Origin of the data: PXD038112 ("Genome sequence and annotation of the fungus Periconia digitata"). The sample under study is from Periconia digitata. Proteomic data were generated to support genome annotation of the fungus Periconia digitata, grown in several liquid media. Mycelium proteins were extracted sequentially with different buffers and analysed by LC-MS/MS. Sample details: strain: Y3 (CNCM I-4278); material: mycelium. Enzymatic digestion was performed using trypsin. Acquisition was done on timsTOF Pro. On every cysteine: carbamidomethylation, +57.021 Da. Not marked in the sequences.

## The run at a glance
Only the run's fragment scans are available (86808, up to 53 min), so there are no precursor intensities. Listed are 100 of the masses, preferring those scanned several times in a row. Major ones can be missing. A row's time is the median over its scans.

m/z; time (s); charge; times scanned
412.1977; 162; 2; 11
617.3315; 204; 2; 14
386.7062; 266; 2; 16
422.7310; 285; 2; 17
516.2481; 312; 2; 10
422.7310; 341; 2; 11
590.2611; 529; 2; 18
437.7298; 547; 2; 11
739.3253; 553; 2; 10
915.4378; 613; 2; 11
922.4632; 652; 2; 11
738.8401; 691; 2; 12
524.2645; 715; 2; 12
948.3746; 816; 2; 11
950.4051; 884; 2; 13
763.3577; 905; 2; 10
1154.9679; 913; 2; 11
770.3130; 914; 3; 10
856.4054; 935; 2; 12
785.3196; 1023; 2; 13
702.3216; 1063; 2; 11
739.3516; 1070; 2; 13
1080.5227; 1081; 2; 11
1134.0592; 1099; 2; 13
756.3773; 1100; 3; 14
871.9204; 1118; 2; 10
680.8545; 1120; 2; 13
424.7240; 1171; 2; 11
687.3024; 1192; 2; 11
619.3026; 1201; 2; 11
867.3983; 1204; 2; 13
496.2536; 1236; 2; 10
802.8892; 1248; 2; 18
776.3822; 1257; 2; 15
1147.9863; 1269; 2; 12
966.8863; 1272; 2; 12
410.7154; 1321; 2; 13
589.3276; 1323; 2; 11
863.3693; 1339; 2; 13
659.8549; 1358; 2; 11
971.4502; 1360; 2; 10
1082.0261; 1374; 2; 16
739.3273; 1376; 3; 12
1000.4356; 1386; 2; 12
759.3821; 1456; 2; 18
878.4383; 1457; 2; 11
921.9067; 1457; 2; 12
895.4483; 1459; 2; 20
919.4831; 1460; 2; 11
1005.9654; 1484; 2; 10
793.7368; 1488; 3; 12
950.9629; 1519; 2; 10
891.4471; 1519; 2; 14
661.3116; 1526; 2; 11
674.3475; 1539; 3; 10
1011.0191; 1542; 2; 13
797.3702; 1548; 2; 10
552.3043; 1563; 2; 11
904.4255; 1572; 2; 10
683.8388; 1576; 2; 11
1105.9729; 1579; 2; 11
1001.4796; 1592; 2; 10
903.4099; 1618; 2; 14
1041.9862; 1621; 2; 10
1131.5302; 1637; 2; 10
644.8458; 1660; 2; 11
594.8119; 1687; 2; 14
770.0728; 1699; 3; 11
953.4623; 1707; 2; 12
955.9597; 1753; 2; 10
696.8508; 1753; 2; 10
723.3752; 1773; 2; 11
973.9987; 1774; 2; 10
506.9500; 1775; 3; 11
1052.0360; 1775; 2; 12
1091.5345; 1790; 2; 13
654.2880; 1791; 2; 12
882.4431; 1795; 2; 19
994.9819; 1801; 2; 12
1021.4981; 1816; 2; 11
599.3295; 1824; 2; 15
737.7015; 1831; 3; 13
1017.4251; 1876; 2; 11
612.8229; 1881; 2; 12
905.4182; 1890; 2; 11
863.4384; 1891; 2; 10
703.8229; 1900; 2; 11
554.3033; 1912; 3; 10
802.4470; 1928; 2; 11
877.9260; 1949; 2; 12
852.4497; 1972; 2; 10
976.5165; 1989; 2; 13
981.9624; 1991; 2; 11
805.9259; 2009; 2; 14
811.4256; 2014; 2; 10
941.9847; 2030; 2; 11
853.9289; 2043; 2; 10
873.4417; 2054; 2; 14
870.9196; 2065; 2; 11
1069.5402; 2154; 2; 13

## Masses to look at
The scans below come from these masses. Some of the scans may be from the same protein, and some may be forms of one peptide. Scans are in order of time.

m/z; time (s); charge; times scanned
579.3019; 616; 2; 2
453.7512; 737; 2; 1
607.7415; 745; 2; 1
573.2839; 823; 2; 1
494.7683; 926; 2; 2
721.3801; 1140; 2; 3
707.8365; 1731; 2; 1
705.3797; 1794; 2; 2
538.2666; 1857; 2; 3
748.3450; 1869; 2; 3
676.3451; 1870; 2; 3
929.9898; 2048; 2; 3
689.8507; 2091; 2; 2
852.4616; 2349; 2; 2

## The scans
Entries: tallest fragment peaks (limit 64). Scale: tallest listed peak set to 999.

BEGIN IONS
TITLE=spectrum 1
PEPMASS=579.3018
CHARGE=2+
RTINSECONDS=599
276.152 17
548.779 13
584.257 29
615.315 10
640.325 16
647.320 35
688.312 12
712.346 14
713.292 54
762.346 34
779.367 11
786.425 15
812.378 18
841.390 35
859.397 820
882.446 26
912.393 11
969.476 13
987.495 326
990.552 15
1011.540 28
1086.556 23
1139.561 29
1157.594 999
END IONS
Ranked matches:
1. AVKPDELEEK [0.99]
Protein: Acetolactate synthase (PDIGIT_LOCUS13293, A0A9W4UTM7)
Fragment matches: [(1157.594, "precursor"), (859.397, "y7"), (987.495, "y8"), (713.292, "PDELEE internal"), (647.320, "y5"), (841.390, "y7-H2O"), (762.346, "y6"), (882.446, "b8"), (1086.556, "y9"), (276.152, "y2"), (640.325, "b6"), (969.476, "y8-H2O")]

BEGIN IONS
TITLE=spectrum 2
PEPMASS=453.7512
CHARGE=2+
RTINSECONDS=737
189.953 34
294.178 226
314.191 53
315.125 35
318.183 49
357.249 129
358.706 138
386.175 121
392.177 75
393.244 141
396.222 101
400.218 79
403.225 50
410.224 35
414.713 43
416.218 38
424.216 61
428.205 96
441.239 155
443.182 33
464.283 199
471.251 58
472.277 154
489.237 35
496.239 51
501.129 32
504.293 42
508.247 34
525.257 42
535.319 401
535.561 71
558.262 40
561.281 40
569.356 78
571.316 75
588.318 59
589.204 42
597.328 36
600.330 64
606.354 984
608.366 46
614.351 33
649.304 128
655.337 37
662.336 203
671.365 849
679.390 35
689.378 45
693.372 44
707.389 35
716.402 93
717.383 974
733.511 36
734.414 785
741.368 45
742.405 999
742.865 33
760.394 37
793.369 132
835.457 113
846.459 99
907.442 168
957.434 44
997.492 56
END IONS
Ranked matches:
1. ATQAAAVFK [0.99]
Protein: Hemerythrin-like domain-containing protein (PDIGIT_LOCUS6657, A0A9W4UDB3)
Fragment matches: [(606.354, "y6"), (717.383, "y7-NH3"), (734.414, "y7"), (535.319, "y5"), (294.178, "y2"), (464.283, "y4"), (393.244, "y3"), (835.457, "y8"), (496.239, "b6-H2O"), (760.394, "b8")]
Likely interfering peptide: YAAQDLPK, 2+, precursor 453.23. Ions: y3 357.249, y5 600.330, y6 671.365, y7 742.405

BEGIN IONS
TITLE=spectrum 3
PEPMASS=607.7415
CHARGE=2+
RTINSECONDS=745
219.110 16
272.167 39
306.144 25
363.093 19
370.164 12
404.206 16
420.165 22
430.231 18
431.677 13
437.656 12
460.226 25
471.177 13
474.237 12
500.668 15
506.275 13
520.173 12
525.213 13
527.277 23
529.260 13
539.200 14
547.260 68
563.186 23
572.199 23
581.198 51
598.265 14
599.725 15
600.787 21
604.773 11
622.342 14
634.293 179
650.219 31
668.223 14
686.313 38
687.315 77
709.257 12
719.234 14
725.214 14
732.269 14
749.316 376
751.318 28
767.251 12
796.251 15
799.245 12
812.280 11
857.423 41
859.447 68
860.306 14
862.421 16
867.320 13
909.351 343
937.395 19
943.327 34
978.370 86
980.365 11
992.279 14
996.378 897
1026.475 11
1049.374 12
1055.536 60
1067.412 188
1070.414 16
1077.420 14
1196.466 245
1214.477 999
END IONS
Ranked matches:
1. FASCDSSGMPR [0.99]
Protein: Hemerythrin-like domain-containing protein (PDIGIT_LOCUS6657, A0A9W4UDB3)
Fragment matches: [(1214.477, "precursor"), (996.378, "y9"), (749.316, "y7"), (909.351, "y8"), (1067.412, "y10"), (634.293, "y6"), (978.370, "y9-H2O"), (547.260, "y5"), (581.198, "b5"), (272.167, "y2"), (943.327, "b9"), (650.219, "b6-H2O"), (306.144, "b3"), (460.226, "y4"), (563.186, "b5-H2O"), (363.093, "SCD internal"), (219.110, "b2"), (668.223, "b6"), (525.213, "y10-H2O++"), (812.280, "b8")]

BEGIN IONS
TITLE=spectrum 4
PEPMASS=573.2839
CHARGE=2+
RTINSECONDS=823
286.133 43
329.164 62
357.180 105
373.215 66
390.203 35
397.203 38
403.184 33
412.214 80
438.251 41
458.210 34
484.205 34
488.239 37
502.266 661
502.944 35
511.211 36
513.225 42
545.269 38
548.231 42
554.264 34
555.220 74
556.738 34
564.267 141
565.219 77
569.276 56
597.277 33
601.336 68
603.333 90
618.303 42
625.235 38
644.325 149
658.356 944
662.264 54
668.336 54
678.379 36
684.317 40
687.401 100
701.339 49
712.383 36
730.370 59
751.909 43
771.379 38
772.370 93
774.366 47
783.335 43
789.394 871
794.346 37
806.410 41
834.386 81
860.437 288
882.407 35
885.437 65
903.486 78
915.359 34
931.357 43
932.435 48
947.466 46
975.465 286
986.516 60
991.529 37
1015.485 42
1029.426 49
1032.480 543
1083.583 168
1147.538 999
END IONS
Ranked matches:
1. LGDAMGVQAQR [0.99]
Protein: Acetolactate synthase (PDIGIT_LOCUS13293, A0A9W4UTM7)
Fragment matches: [(658.356, "y6"), (789.394, "y7"), (502.266, "y4"), (1032.480, "y10"), (860.437, "y8"), (975.465, "y9"), (357.180, "b4"), (772.370, "b8"), (601.336, "y5"), (286.133, "b3"), (488.239, "y9++")]

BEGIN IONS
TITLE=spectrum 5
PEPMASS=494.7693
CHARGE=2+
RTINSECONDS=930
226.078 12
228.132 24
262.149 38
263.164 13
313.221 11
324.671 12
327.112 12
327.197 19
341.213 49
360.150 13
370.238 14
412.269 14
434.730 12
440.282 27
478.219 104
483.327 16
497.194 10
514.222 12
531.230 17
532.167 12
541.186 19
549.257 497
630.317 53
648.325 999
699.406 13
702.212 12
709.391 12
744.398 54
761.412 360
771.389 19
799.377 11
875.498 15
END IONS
Ranked matches:
1. GGIIVATDSR [0.99]
Protein: Proteasome subunit beta (PDIGIT_LOCUS8074, A0A9W4XK81)
Fragment matches: [(648.325, "y6"), (549.257, "y5"), (761.412, "y7"), (478.219, "y4"), (630.317, "y6-H2O"), (341.213, "b4"), (262.149, "y2"), (440.282, "b5"), (228.132, "b3"), (360.150, "y3-NH3"), (324.671, "y6++"), (709.391, "b8-H2O"), (313.221, "a4")]

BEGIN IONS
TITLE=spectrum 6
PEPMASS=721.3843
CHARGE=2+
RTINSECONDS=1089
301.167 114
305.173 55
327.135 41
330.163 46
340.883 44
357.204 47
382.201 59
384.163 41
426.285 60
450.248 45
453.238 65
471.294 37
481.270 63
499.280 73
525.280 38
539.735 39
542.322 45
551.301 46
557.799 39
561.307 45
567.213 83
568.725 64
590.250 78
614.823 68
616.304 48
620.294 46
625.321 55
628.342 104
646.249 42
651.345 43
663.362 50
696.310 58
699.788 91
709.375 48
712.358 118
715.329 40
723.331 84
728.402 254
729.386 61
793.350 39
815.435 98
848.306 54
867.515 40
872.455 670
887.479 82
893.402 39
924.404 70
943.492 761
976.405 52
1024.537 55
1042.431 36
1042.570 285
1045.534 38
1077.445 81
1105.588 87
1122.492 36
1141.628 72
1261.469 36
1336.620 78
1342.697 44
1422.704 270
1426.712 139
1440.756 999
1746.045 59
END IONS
Ranked matches:
1. VNSVVAGSPAGSAGLR [0.90]
Protein: Probable 26S proteasome regulatory subunit p27 (PDIGIT_LOCUS12851, A0A9W4USS9)
Fragment matches: [(943.492, "y11"), (872.455, "y10"), (728.402, "y8"), (815.435, "y9"), (1141.628, "y13"), (481.270, "b5-H2O"), (1342.697, "y15")]

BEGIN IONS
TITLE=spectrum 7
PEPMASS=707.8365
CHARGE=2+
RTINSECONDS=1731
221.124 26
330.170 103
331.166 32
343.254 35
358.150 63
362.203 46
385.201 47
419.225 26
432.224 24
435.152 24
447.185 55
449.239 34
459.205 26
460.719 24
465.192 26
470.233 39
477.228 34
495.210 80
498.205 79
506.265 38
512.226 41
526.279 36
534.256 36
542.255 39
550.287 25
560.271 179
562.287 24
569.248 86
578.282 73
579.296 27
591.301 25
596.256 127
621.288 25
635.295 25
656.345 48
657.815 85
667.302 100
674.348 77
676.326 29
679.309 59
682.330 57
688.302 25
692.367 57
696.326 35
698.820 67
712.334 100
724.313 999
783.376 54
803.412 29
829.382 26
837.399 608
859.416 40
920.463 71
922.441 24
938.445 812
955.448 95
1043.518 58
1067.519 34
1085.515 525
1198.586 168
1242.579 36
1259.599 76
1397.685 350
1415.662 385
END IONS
Ranked matches:
1. TDIFTLGATHMAH [0.99]
Protein: Hemerythrin-like domain-containing protein (PDIGIT_LOCUS6657, A0A9W4UDB3)
Fragment matches: [(724.313, "y7"), (938.445, "y9"), (837.399, "y8"), (1085.515, "y10"), (560.271, "b5-H2O"), (1198.586, "y11"), (596.256, "y5"), (330.170, "b3"), (667.302, "y6"), (495.210, "y4"), (1259.599, "b12"), (578.282, "b5"), (920.463, "b9"), (698.820, "precursor-H2O++"), (358.150, "y3"), (362.203, "IFT internal"), (534.256, "y10-H2O++"), (1067.519, "y10-H2O"), (477.228, "b4"), (449.239, "a4"), (419.225, "FTLG internal"), (550.287, "a5"), (621.288, "b12-H2O++"), (460.719, "y9-H2O++")]

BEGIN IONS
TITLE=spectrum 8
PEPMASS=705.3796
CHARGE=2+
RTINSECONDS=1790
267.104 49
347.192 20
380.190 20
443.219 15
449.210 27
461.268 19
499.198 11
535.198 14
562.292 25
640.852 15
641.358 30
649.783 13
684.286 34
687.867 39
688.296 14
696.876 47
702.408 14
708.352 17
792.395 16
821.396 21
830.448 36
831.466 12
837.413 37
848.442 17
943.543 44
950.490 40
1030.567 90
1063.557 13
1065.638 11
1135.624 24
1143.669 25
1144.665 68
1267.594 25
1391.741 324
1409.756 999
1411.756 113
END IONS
Ranked matches:
1. EHLSLQELIAEK [0.99]
Protein: Probable 26S proteasome regulatory subunit p27 (PDIGIT_LOCUS12851, A0A9W4USS9)
Fragment matches: [(1409.756, "precursor"), (1030.567, "y9"), (267.104, "b2"), (696.876, "precursor-NH3++"), (943.543, "y8"), (950.490, "b8"), (837.413, "b7"), (830.448, "y7"), (449.210, "b4-H2O"), (562.292, "b5-H2O"), (1143.669, "y10"), (380.190, "b3"), (347.192, "y3"), (708.352, "b6"), (640.852, "y11++"), (702.408, "y6"), (1063.557, "b9")]

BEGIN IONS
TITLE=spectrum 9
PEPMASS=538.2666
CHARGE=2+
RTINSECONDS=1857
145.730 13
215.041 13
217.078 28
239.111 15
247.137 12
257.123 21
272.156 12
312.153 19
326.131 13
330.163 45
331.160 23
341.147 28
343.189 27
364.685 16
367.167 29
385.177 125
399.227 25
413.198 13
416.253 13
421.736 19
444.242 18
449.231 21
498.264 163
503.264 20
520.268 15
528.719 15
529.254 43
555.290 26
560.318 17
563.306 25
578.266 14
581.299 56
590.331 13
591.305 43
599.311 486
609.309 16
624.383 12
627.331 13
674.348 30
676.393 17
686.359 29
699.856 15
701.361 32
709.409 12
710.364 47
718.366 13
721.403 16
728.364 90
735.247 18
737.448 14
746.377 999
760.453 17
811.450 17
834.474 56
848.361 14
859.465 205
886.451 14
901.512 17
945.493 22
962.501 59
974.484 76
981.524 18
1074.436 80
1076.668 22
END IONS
Relative to scan 7, this peptide measures about 339.14 Da lighter. The peaks in common include scan 7's b3. Moved by the same mass: scan 7's y5 to 257.123 (y2 here), y7 to 385.177 (y4 here), y8 to 498.264 (y5 here), y9 to 599.311 (y6 here), y10 to 746.377 (y7 here).
Ranked matches:
1. TDIFTLGATH [0.99]
Protein: Hemerythrin-like domain-containing protein (PDIGIT_LOCUS6657, A0A9W4UDB3)
Fragment matches: [(746.377, "y7"), (599.311, "y6"), (859.465, "y8"), (498.264, "y5"), (385.177, "y4"), (728.364, "y7-H2O"), (974.484, "y9"), (581.299, "y6-H2O"), (330.163, "b3"), (367.167, "y4-H2O"), (217.078, "b2"), (257.123, "y2"), (312.153, "b3-H2O"), (364.685, "y7-H2O++"), (239.111, "y2-H2O"), (272.156, "TLG internal")]

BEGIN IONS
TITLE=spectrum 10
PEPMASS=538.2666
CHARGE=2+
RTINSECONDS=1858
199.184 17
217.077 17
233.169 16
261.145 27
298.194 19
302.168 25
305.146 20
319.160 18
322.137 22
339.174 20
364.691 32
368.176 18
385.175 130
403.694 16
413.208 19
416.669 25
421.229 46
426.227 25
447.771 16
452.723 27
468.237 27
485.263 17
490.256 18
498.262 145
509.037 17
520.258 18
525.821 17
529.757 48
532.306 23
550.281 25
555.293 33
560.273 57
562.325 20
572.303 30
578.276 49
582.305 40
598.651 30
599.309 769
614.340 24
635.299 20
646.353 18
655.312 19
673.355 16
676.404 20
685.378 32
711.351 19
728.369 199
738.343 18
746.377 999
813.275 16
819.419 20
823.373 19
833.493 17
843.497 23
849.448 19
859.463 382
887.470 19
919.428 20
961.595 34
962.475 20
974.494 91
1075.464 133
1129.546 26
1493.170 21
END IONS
Same precursor as scan 9 and at about the same time. Recurring here: scan 9's b2, y4, y5, y6, y7, y8 and y9.
Ranked matches:
1. TDIFTLGATH [0.99]
Protein: Hemerythrin-like domain-containing protein (PDIGIT_LOCUS6657, A0A9W4UDB3)
Fragment matches: [(746.377, "y7"), (599.309, "y6"), (859.463, "y8"), (728.369, "y7-H2O"), (498.262, "y5"), (385.175, "y4"), (974.494, "y9"), (560.273, "b5-H2O"), (578.276, "b5"), (529.757, "precursor-NH3++"), (421.229, "y8-H2O++"), (364.691, "y7-H2O++"), (302.168, "a3"), (550.281, "a5"), (819.419, "b8"), (217.077, "b2"), (673.355, "b6-H2O")]

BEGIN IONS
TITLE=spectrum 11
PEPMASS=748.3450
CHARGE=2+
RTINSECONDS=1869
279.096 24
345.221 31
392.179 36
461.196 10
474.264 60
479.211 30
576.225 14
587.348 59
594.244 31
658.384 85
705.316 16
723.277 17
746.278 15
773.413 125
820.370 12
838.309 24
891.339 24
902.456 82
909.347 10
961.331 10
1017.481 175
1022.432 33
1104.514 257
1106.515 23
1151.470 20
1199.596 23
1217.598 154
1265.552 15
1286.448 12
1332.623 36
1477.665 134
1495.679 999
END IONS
Ranked matches:
1. YDLSDEDALELGR [0.99]
Protein: Proteasome subunit beta (PDIGIT_LOCUS8074, A0A9W4XK81)
Fragment matches: [(1495.679, "precursor"), (1104.514, "y10"), (1017.481, "y9"), (1217.598, "y11"), (773.413, "y7"), (658.384, "y6"), (902.456, "y8"), (474.264, "y4"), (587.348, "y5"), (392.179, "b3"), (1332.623, "y12"), (1022.432, "b9"), (594.244, "b5"), (345.221, "y3"), (479.211, "b4"), (838.309, "b7"), (279.096, "b2"), (891.339, "b8-H2O"), (1199.596, "y11-H2O"), (1151.470, "b10"), (723.277, "b6"), (576.225, "b5-H2O"), (461.196, "b4-H2O"), (909.347, "b8")]

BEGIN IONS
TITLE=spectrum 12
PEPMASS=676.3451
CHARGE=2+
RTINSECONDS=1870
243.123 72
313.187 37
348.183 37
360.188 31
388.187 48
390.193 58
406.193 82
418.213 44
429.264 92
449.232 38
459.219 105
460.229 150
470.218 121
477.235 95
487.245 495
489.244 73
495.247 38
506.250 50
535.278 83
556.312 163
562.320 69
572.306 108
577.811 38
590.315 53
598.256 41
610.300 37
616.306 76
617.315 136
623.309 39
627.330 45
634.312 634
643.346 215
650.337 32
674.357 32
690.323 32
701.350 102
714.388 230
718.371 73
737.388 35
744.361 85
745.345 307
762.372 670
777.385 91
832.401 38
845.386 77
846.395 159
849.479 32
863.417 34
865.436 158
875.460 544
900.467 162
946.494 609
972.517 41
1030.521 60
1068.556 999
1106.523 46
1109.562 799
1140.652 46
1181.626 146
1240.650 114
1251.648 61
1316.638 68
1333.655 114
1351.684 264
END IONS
Ranked matches:
1. ELYALQFPENK [0.99]
Protein: Hemerythrin-like domain-containing protein (PDIGIT_LOCUS6657, A0A9W4UDB3)
Fragment matches: [(1109.562, "y9"), (762.372, "y6"), (634.312, "y5"), (946.494, "y8"), (875.460, "y7"), (487.245, "y4"), (745.345, "y6-NH3"), (1351.684, "precursor"), (865.436, "b7"), (470.218, "y4-NH3"), (572.306, "b5-H2O"), (459.219, "b4-H2O"), (701.350, "b6-NH3"), (477.235, "b4"), (744.361, "y6-H2O"), (406.193, "b3"), (616.306, "y5-H2O"), (718.371, "b6"), (562.320, "a5"), (390.193, "y3"), (590.315, "b5"), (388.187, "b3-H2O"), (313.187, "ALQ internal")]

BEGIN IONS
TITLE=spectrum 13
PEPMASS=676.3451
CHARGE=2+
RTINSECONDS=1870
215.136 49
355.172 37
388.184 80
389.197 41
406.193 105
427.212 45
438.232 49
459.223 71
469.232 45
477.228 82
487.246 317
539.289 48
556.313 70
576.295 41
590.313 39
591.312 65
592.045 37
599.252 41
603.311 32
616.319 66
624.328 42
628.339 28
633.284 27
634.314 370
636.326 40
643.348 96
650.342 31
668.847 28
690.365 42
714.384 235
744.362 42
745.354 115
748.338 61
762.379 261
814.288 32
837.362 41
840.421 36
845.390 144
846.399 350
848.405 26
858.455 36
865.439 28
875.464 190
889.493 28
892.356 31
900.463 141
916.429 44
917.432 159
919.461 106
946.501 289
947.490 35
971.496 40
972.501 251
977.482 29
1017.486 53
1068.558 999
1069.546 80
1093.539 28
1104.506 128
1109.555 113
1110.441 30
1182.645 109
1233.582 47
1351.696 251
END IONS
Same precursor as scan 12 and at about the same time. The peaks in common include scan 12's b5, b7, y4, y5, y6, y7, y8 and y9.
Ranked matches:
1. ELYALQFPENK [0.99]
Protein: Hemerythrin-like domain-containing protein (PDIGIT_LOCUS6657, A0A9W4UDB3)
Fragment matches: [(634.314, "y5"), (487.246, "y4"), (946.501, "y8"), (762.379, "y6"), (875.464, "y7"), (745.354, "y6-NH3"), (1109.555, "y9"), (406.193, "b3"), (477.228, "b4"), (388.184, "b3-H2O"), (459.223, "b4-H2O"), (438.232, "y7++"), (215.136, "a2"), (469.232, "y4-H2O"), (744.362, "y6-H2O"), (590.313, "b5"), (603.311, "y10-NH3++"), (865.439, "b7"), (848.405, "b7-NH3")]

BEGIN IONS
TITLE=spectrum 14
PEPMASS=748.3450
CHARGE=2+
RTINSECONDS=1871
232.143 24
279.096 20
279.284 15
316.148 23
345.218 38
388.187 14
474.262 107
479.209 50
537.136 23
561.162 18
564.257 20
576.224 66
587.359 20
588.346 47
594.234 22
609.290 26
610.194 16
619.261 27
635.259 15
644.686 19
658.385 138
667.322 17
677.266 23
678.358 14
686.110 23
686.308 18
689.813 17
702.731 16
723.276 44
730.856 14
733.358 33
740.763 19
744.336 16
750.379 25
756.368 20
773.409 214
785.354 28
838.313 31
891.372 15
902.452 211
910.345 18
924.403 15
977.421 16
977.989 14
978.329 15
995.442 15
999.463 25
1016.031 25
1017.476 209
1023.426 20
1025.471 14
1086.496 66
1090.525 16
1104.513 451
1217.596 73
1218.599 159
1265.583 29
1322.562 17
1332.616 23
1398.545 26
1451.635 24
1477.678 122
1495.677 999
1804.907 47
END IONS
The same precursor as scan 11 and at about the same time. Shared peaks include scan 11's y4, y6, y7, y8, y9, y10, y11 and y12.
Ranked matches:
1. YDLSDEDALELGR [0.99]
Protein: Proteasome subunit beta (PDIGIT_LOCUS8074, A0A9W4XK81)
Fragment matches: [(1495.677, "precursor"), (1104.513, "y10"), (773.409, "y7"), (902.452, "y8"), (1017.476, "y9"), (658.385, "y6"), (474.262, "y4"), (1217.596, "y11"), (1086.496, "y10-H2O"), (576.224, "b5-H2O"), (479.209, "b4"), (723.276, "b6"), (345.218, "y3"), (838.313, "b7"), (609.290, "y11++"), (999.463, "y9-H2O"), (232.143, "y2"), (316.148, "DLS internal"), (1332.616, "y12"), (594.234, "b5"), (279.096, "b2")]

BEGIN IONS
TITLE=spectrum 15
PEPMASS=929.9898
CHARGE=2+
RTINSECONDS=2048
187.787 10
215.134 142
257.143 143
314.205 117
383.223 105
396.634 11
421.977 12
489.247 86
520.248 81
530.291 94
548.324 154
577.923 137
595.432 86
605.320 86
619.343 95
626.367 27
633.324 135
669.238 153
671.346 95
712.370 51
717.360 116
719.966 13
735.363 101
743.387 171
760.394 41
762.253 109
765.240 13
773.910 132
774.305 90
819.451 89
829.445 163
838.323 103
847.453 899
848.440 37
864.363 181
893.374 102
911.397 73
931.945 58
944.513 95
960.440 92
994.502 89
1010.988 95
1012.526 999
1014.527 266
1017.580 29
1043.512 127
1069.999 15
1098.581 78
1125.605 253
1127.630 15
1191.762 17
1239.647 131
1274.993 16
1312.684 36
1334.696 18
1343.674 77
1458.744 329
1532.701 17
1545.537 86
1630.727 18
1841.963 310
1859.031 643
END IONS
Ranked matches:
1. TIVSFADLPTAPEPSSVK [0.90]
Protein: Hemerythrin-like domain-containing protein (PDIGIT_LOCUS6657, A0A9W4UDB3)
Fragment matches: [(1012.526, "y10"), (847.453, "b8"), (1458.744, "y14"), (1125.605, "y11"), (743.387, "y7"), (829.445, "b8-H2O"), (314.205, "b3"), (383.223, "b4-H2O"), (619.343, "b6"), (944.513, "b9"), (530.291, "b5-H2O"), (994.502, "y10-H2O"), (1098.581, "b11-H2O")]

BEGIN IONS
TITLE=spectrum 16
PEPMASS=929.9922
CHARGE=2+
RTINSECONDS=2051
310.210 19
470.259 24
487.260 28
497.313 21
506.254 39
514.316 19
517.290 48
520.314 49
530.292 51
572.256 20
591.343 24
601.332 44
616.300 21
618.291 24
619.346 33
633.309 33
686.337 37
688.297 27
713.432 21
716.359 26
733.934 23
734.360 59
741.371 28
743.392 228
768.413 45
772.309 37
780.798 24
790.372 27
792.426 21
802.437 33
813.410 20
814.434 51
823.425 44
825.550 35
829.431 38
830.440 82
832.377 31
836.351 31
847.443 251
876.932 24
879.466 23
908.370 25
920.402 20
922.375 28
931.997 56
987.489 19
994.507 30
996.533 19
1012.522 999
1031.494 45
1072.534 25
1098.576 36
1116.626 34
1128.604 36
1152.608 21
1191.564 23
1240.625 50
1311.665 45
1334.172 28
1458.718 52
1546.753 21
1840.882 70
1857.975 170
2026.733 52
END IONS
The same precursor as scan 15 and at about the same time. The peaks in common include that scan's b6, b8, y7, y10 and y14.
Ranked matches:
1. TIVSFADLPTAPEPSSVK [0.90]
Protein: Hemerythrin-like domain-containing protein (PDIGIT_LOCUS6657, A0A9W4UDB3)
Fragment matches: [(1012.522, "y10"), (847.443, "b8"), (743.392, "y7"), (734.360, "b7"), (1458.718, "y14"), (530.292, "b5-H2O"), (814.434, "y8"), (1240.625, "y12"), (517.290, "y5"), (1311.665, "y13"), (601.332, "b6-H2O"), (829.431, "b8-H2O"), (1098.576, "b11-H2O"), (619.346, "b6"), (994.507, "y10-H2O"), (716.359, "b7-H2O"), (591.343, "a6"), (879.466, "y17++")]

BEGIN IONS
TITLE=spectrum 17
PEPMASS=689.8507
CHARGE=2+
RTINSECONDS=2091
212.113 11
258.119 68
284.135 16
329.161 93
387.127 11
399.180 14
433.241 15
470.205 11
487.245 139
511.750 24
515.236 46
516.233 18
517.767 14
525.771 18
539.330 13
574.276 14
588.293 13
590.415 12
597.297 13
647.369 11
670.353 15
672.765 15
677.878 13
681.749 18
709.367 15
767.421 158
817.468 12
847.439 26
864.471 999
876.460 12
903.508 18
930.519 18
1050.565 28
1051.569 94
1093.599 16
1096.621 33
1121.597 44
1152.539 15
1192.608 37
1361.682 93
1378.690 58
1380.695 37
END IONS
Ranked matches:
1. WAAWPPMPAPVR [0.99]
Protein: Hemerythrin-like domain-containing protein (PDIGIT_LOCUS6657, A0A9W4UDB3)
Fragment matches: [(864.471, "y8"), (767.421, "y7"), (487.245, "a4"), (329.161, "b3"), (258.119, "b2"), (515.236, "b4"), (1121.597, "y10"), (1192.608, "y11"), (1050.565, "y9"), (847.439, "y8-NH3"), (525.771, "y9++"), (539.330, "y5")]

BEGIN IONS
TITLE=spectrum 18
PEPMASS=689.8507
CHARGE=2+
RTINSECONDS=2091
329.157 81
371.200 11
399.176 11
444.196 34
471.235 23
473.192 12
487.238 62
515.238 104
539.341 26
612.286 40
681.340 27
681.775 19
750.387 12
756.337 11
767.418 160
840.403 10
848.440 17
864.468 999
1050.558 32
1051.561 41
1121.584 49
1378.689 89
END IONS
The same precursor as scan 17 and at about the same time. Recurring here: that scan's b3, b4, y7, y8, y9 and y10.
Ranked matches:
1. WAAWPPMPAPVR [0.90]
Protein: Hemerythrin-like domain-containing protein (PDIGIT_LOCUS6657, A0A9W4UDB3)
Fragment matches: [(864.468, "y8"), (767.418, "y7"), (515.238, "b4"), (329.157, "b3"), (487.238, "a4"), (1121.584, "y10"), (1051.561, "y9 13C"), (612.286, "b5"), (1050.558, "y9"), (681.340, "precursor-NH3++"), (750.387, "y7-NH3")]

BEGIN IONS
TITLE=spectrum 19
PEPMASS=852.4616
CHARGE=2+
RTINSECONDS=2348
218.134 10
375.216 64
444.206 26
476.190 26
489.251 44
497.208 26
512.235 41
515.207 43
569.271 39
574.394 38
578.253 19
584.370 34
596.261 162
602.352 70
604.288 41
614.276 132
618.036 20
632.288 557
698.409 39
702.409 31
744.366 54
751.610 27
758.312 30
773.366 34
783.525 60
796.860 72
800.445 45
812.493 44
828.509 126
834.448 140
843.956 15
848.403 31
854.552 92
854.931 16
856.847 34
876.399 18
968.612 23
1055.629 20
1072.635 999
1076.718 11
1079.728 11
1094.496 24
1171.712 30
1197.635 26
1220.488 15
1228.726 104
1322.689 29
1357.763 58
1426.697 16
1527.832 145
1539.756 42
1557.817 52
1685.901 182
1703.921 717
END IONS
Ranked matches:
1. TGSTEGVPFLLLNLDK [0.90]
Protein: Hemerythrin-like domain-containing protein (PDIGIT_LOCUS6657, A0A9W4UDB3)
Fragment matches: [(1072.635, "y9"), (1703.921, "precursor"), (632.288, "b7"), (1527.832, "y14-H2O"), (614.276, "b7-H2O"), (828.509, "y7"), (1228.726, "y11"), (602.352, "y5"), (1357.763, "y12"), (1557.817, "b15"), (515.207, "b6-H2O"), (604.288, "a7"), (698.409, "y6-NH3"), (1171.712, "y10"), (476.190, "b5"), (1197.635, "b12-H2O"), (1055.629, "y9-NH3"), (876.399, "b9"), (843.956, "precursor-NH3++")]

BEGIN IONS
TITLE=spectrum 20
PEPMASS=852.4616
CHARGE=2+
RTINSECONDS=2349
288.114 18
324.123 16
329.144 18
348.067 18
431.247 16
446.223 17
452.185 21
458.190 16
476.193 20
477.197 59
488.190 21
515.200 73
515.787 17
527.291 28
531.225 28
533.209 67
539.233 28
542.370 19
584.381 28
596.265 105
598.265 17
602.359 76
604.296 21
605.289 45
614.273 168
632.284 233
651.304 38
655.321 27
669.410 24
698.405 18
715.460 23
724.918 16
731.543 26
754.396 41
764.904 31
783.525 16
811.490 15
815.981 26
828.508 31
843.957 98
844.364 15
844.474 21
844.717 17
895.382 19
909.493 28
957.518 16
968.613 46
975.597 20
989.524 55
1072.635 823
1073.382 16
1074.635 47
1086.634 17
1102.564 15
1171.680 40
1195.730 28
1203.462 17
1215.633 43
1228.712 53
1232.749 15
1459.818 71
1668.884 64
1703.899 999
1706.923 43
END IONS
Same precursor as scan 19 and at about the same time. Recurring here: that scan's b5, b7, y5, y7, y9 and y11.
Ranked matches:
1. TGSTEGVPFLLLNLDK [0.90]
Protein: Hemerythrin-like domain-containing protein (PDIGIT_LOCUS6657, A0A9W4UDB3)
Fragment matches: [(1703.899, "precursor"), (1072.635, "y9"), (632.284, "b7"), (614.273, "b7-H2O"), (843.957, "precursor-NH3++"), (602.359, "y5"), (515.200, "b6-H2O"), (533.209, "b6"), (1228.712, "y11"), (1215.633, "b12"), (1171.680, "y10"), (828.508, "y7"), (764.904, "y14-NH3++"), (975.597, "y8"), (476.193, "b5"), (288.114, "TEG internal"), (329.144, "b4-H2O"), (698.405, "y6-NH3"), (458.190, "b5-H2O"), (1102.564, "b11"), (811.490, "y7-NH3")]

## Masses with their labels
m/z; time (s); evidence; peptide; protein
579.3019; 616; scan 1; AVKPDELEEK; Acetolactate synthase (A0A9W4UTM7)
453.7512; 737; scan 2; ATQAAAVFK; Hemerythrin-like domain-containing protein (A0A9W4UDB3)
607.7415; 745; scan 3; FASCDSSGMPR; Hemerythrin-like domain-containing protein (A0A9W4UDB3)
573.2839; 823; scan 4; LGDAMGVQAQR; Acetolactate synthase (A0A9W4UTM7)
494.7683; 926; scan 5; GGIIVATDSR; Proteasome subunit beta (A0A9W4XK81)
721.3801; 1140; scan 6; VNSVVAGSPAGSAGLR; Probable 26S proteasome regulatory subunit p27 (A0A9W4USS9)
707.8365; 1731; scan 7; TDIFTLGATHMAH; Hemerythrin-like domain-containing protein (A0A9W4UDB3)
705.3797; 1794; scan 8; EHLSLQELIAEK; Probable 26S proteasome regulatory subunit p27 (A0A9W4USS9)
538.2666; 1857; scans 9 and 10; TDIFTLGATH; Hemerythrin-like domain-containing protein (A0A9W4UDB3)
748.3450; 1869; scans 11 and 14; YDLSDEDALELGR; Proteasome subunit beta (A0A9W4XK81)
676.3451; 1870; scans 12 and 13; ELYALQFPENK; Hemerythrin-like domain-containing protein (A0A9W4UDB3)
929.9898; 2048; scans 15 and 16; TIVSFADLPTAPEPSSVK; Hemerythrin-like domain-containing protein (A0A9W4UDB3)
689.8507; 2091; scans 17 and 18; WAAWPPMPAPVR; Hemerythrin-like domain-containing protein (A0A9W4UDB3)
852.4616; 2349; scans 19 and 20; TGSTEGVPFLLLNLDK; Hemerythrin-like domain-containing protein (A0A9W4UDB3)

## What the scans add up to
- Scans 1 and 4: 2 peptides of Acetolactate synthase (PDIGIT_LOCUS13293, A0A9W4UTM7). These scans cover residues 619-639 of its 696 residues.
- Scans 2, 3, 7, 9, 10, 12, 13, 15, 16, 17, 18, 19 and 20: 8 peptides of Hemerythrin-like domain-containing protein (PDIGIT_LOCUS6657, A0A9W4UDB3). These scans cover residues 56-68, 187-213, 223-238, 245-256 and 273-294 of its 295 residues.
- Scans 5, 11 and 14: 2 peptides of Proteasome subunit beta (PDIGIT_LOCUS8074, A0A9W4XK81). These scans cover residues 78-87 and 214-226 of its 283 residues.
- Scans 6 and 8: 2 peptides of Probable 26S proteasome regulatory subunit p27 (PDIGIT_LOCUS12851, A0A9W4USS9). These scans cover residues 29-40 and 141-156 of its 230 residues.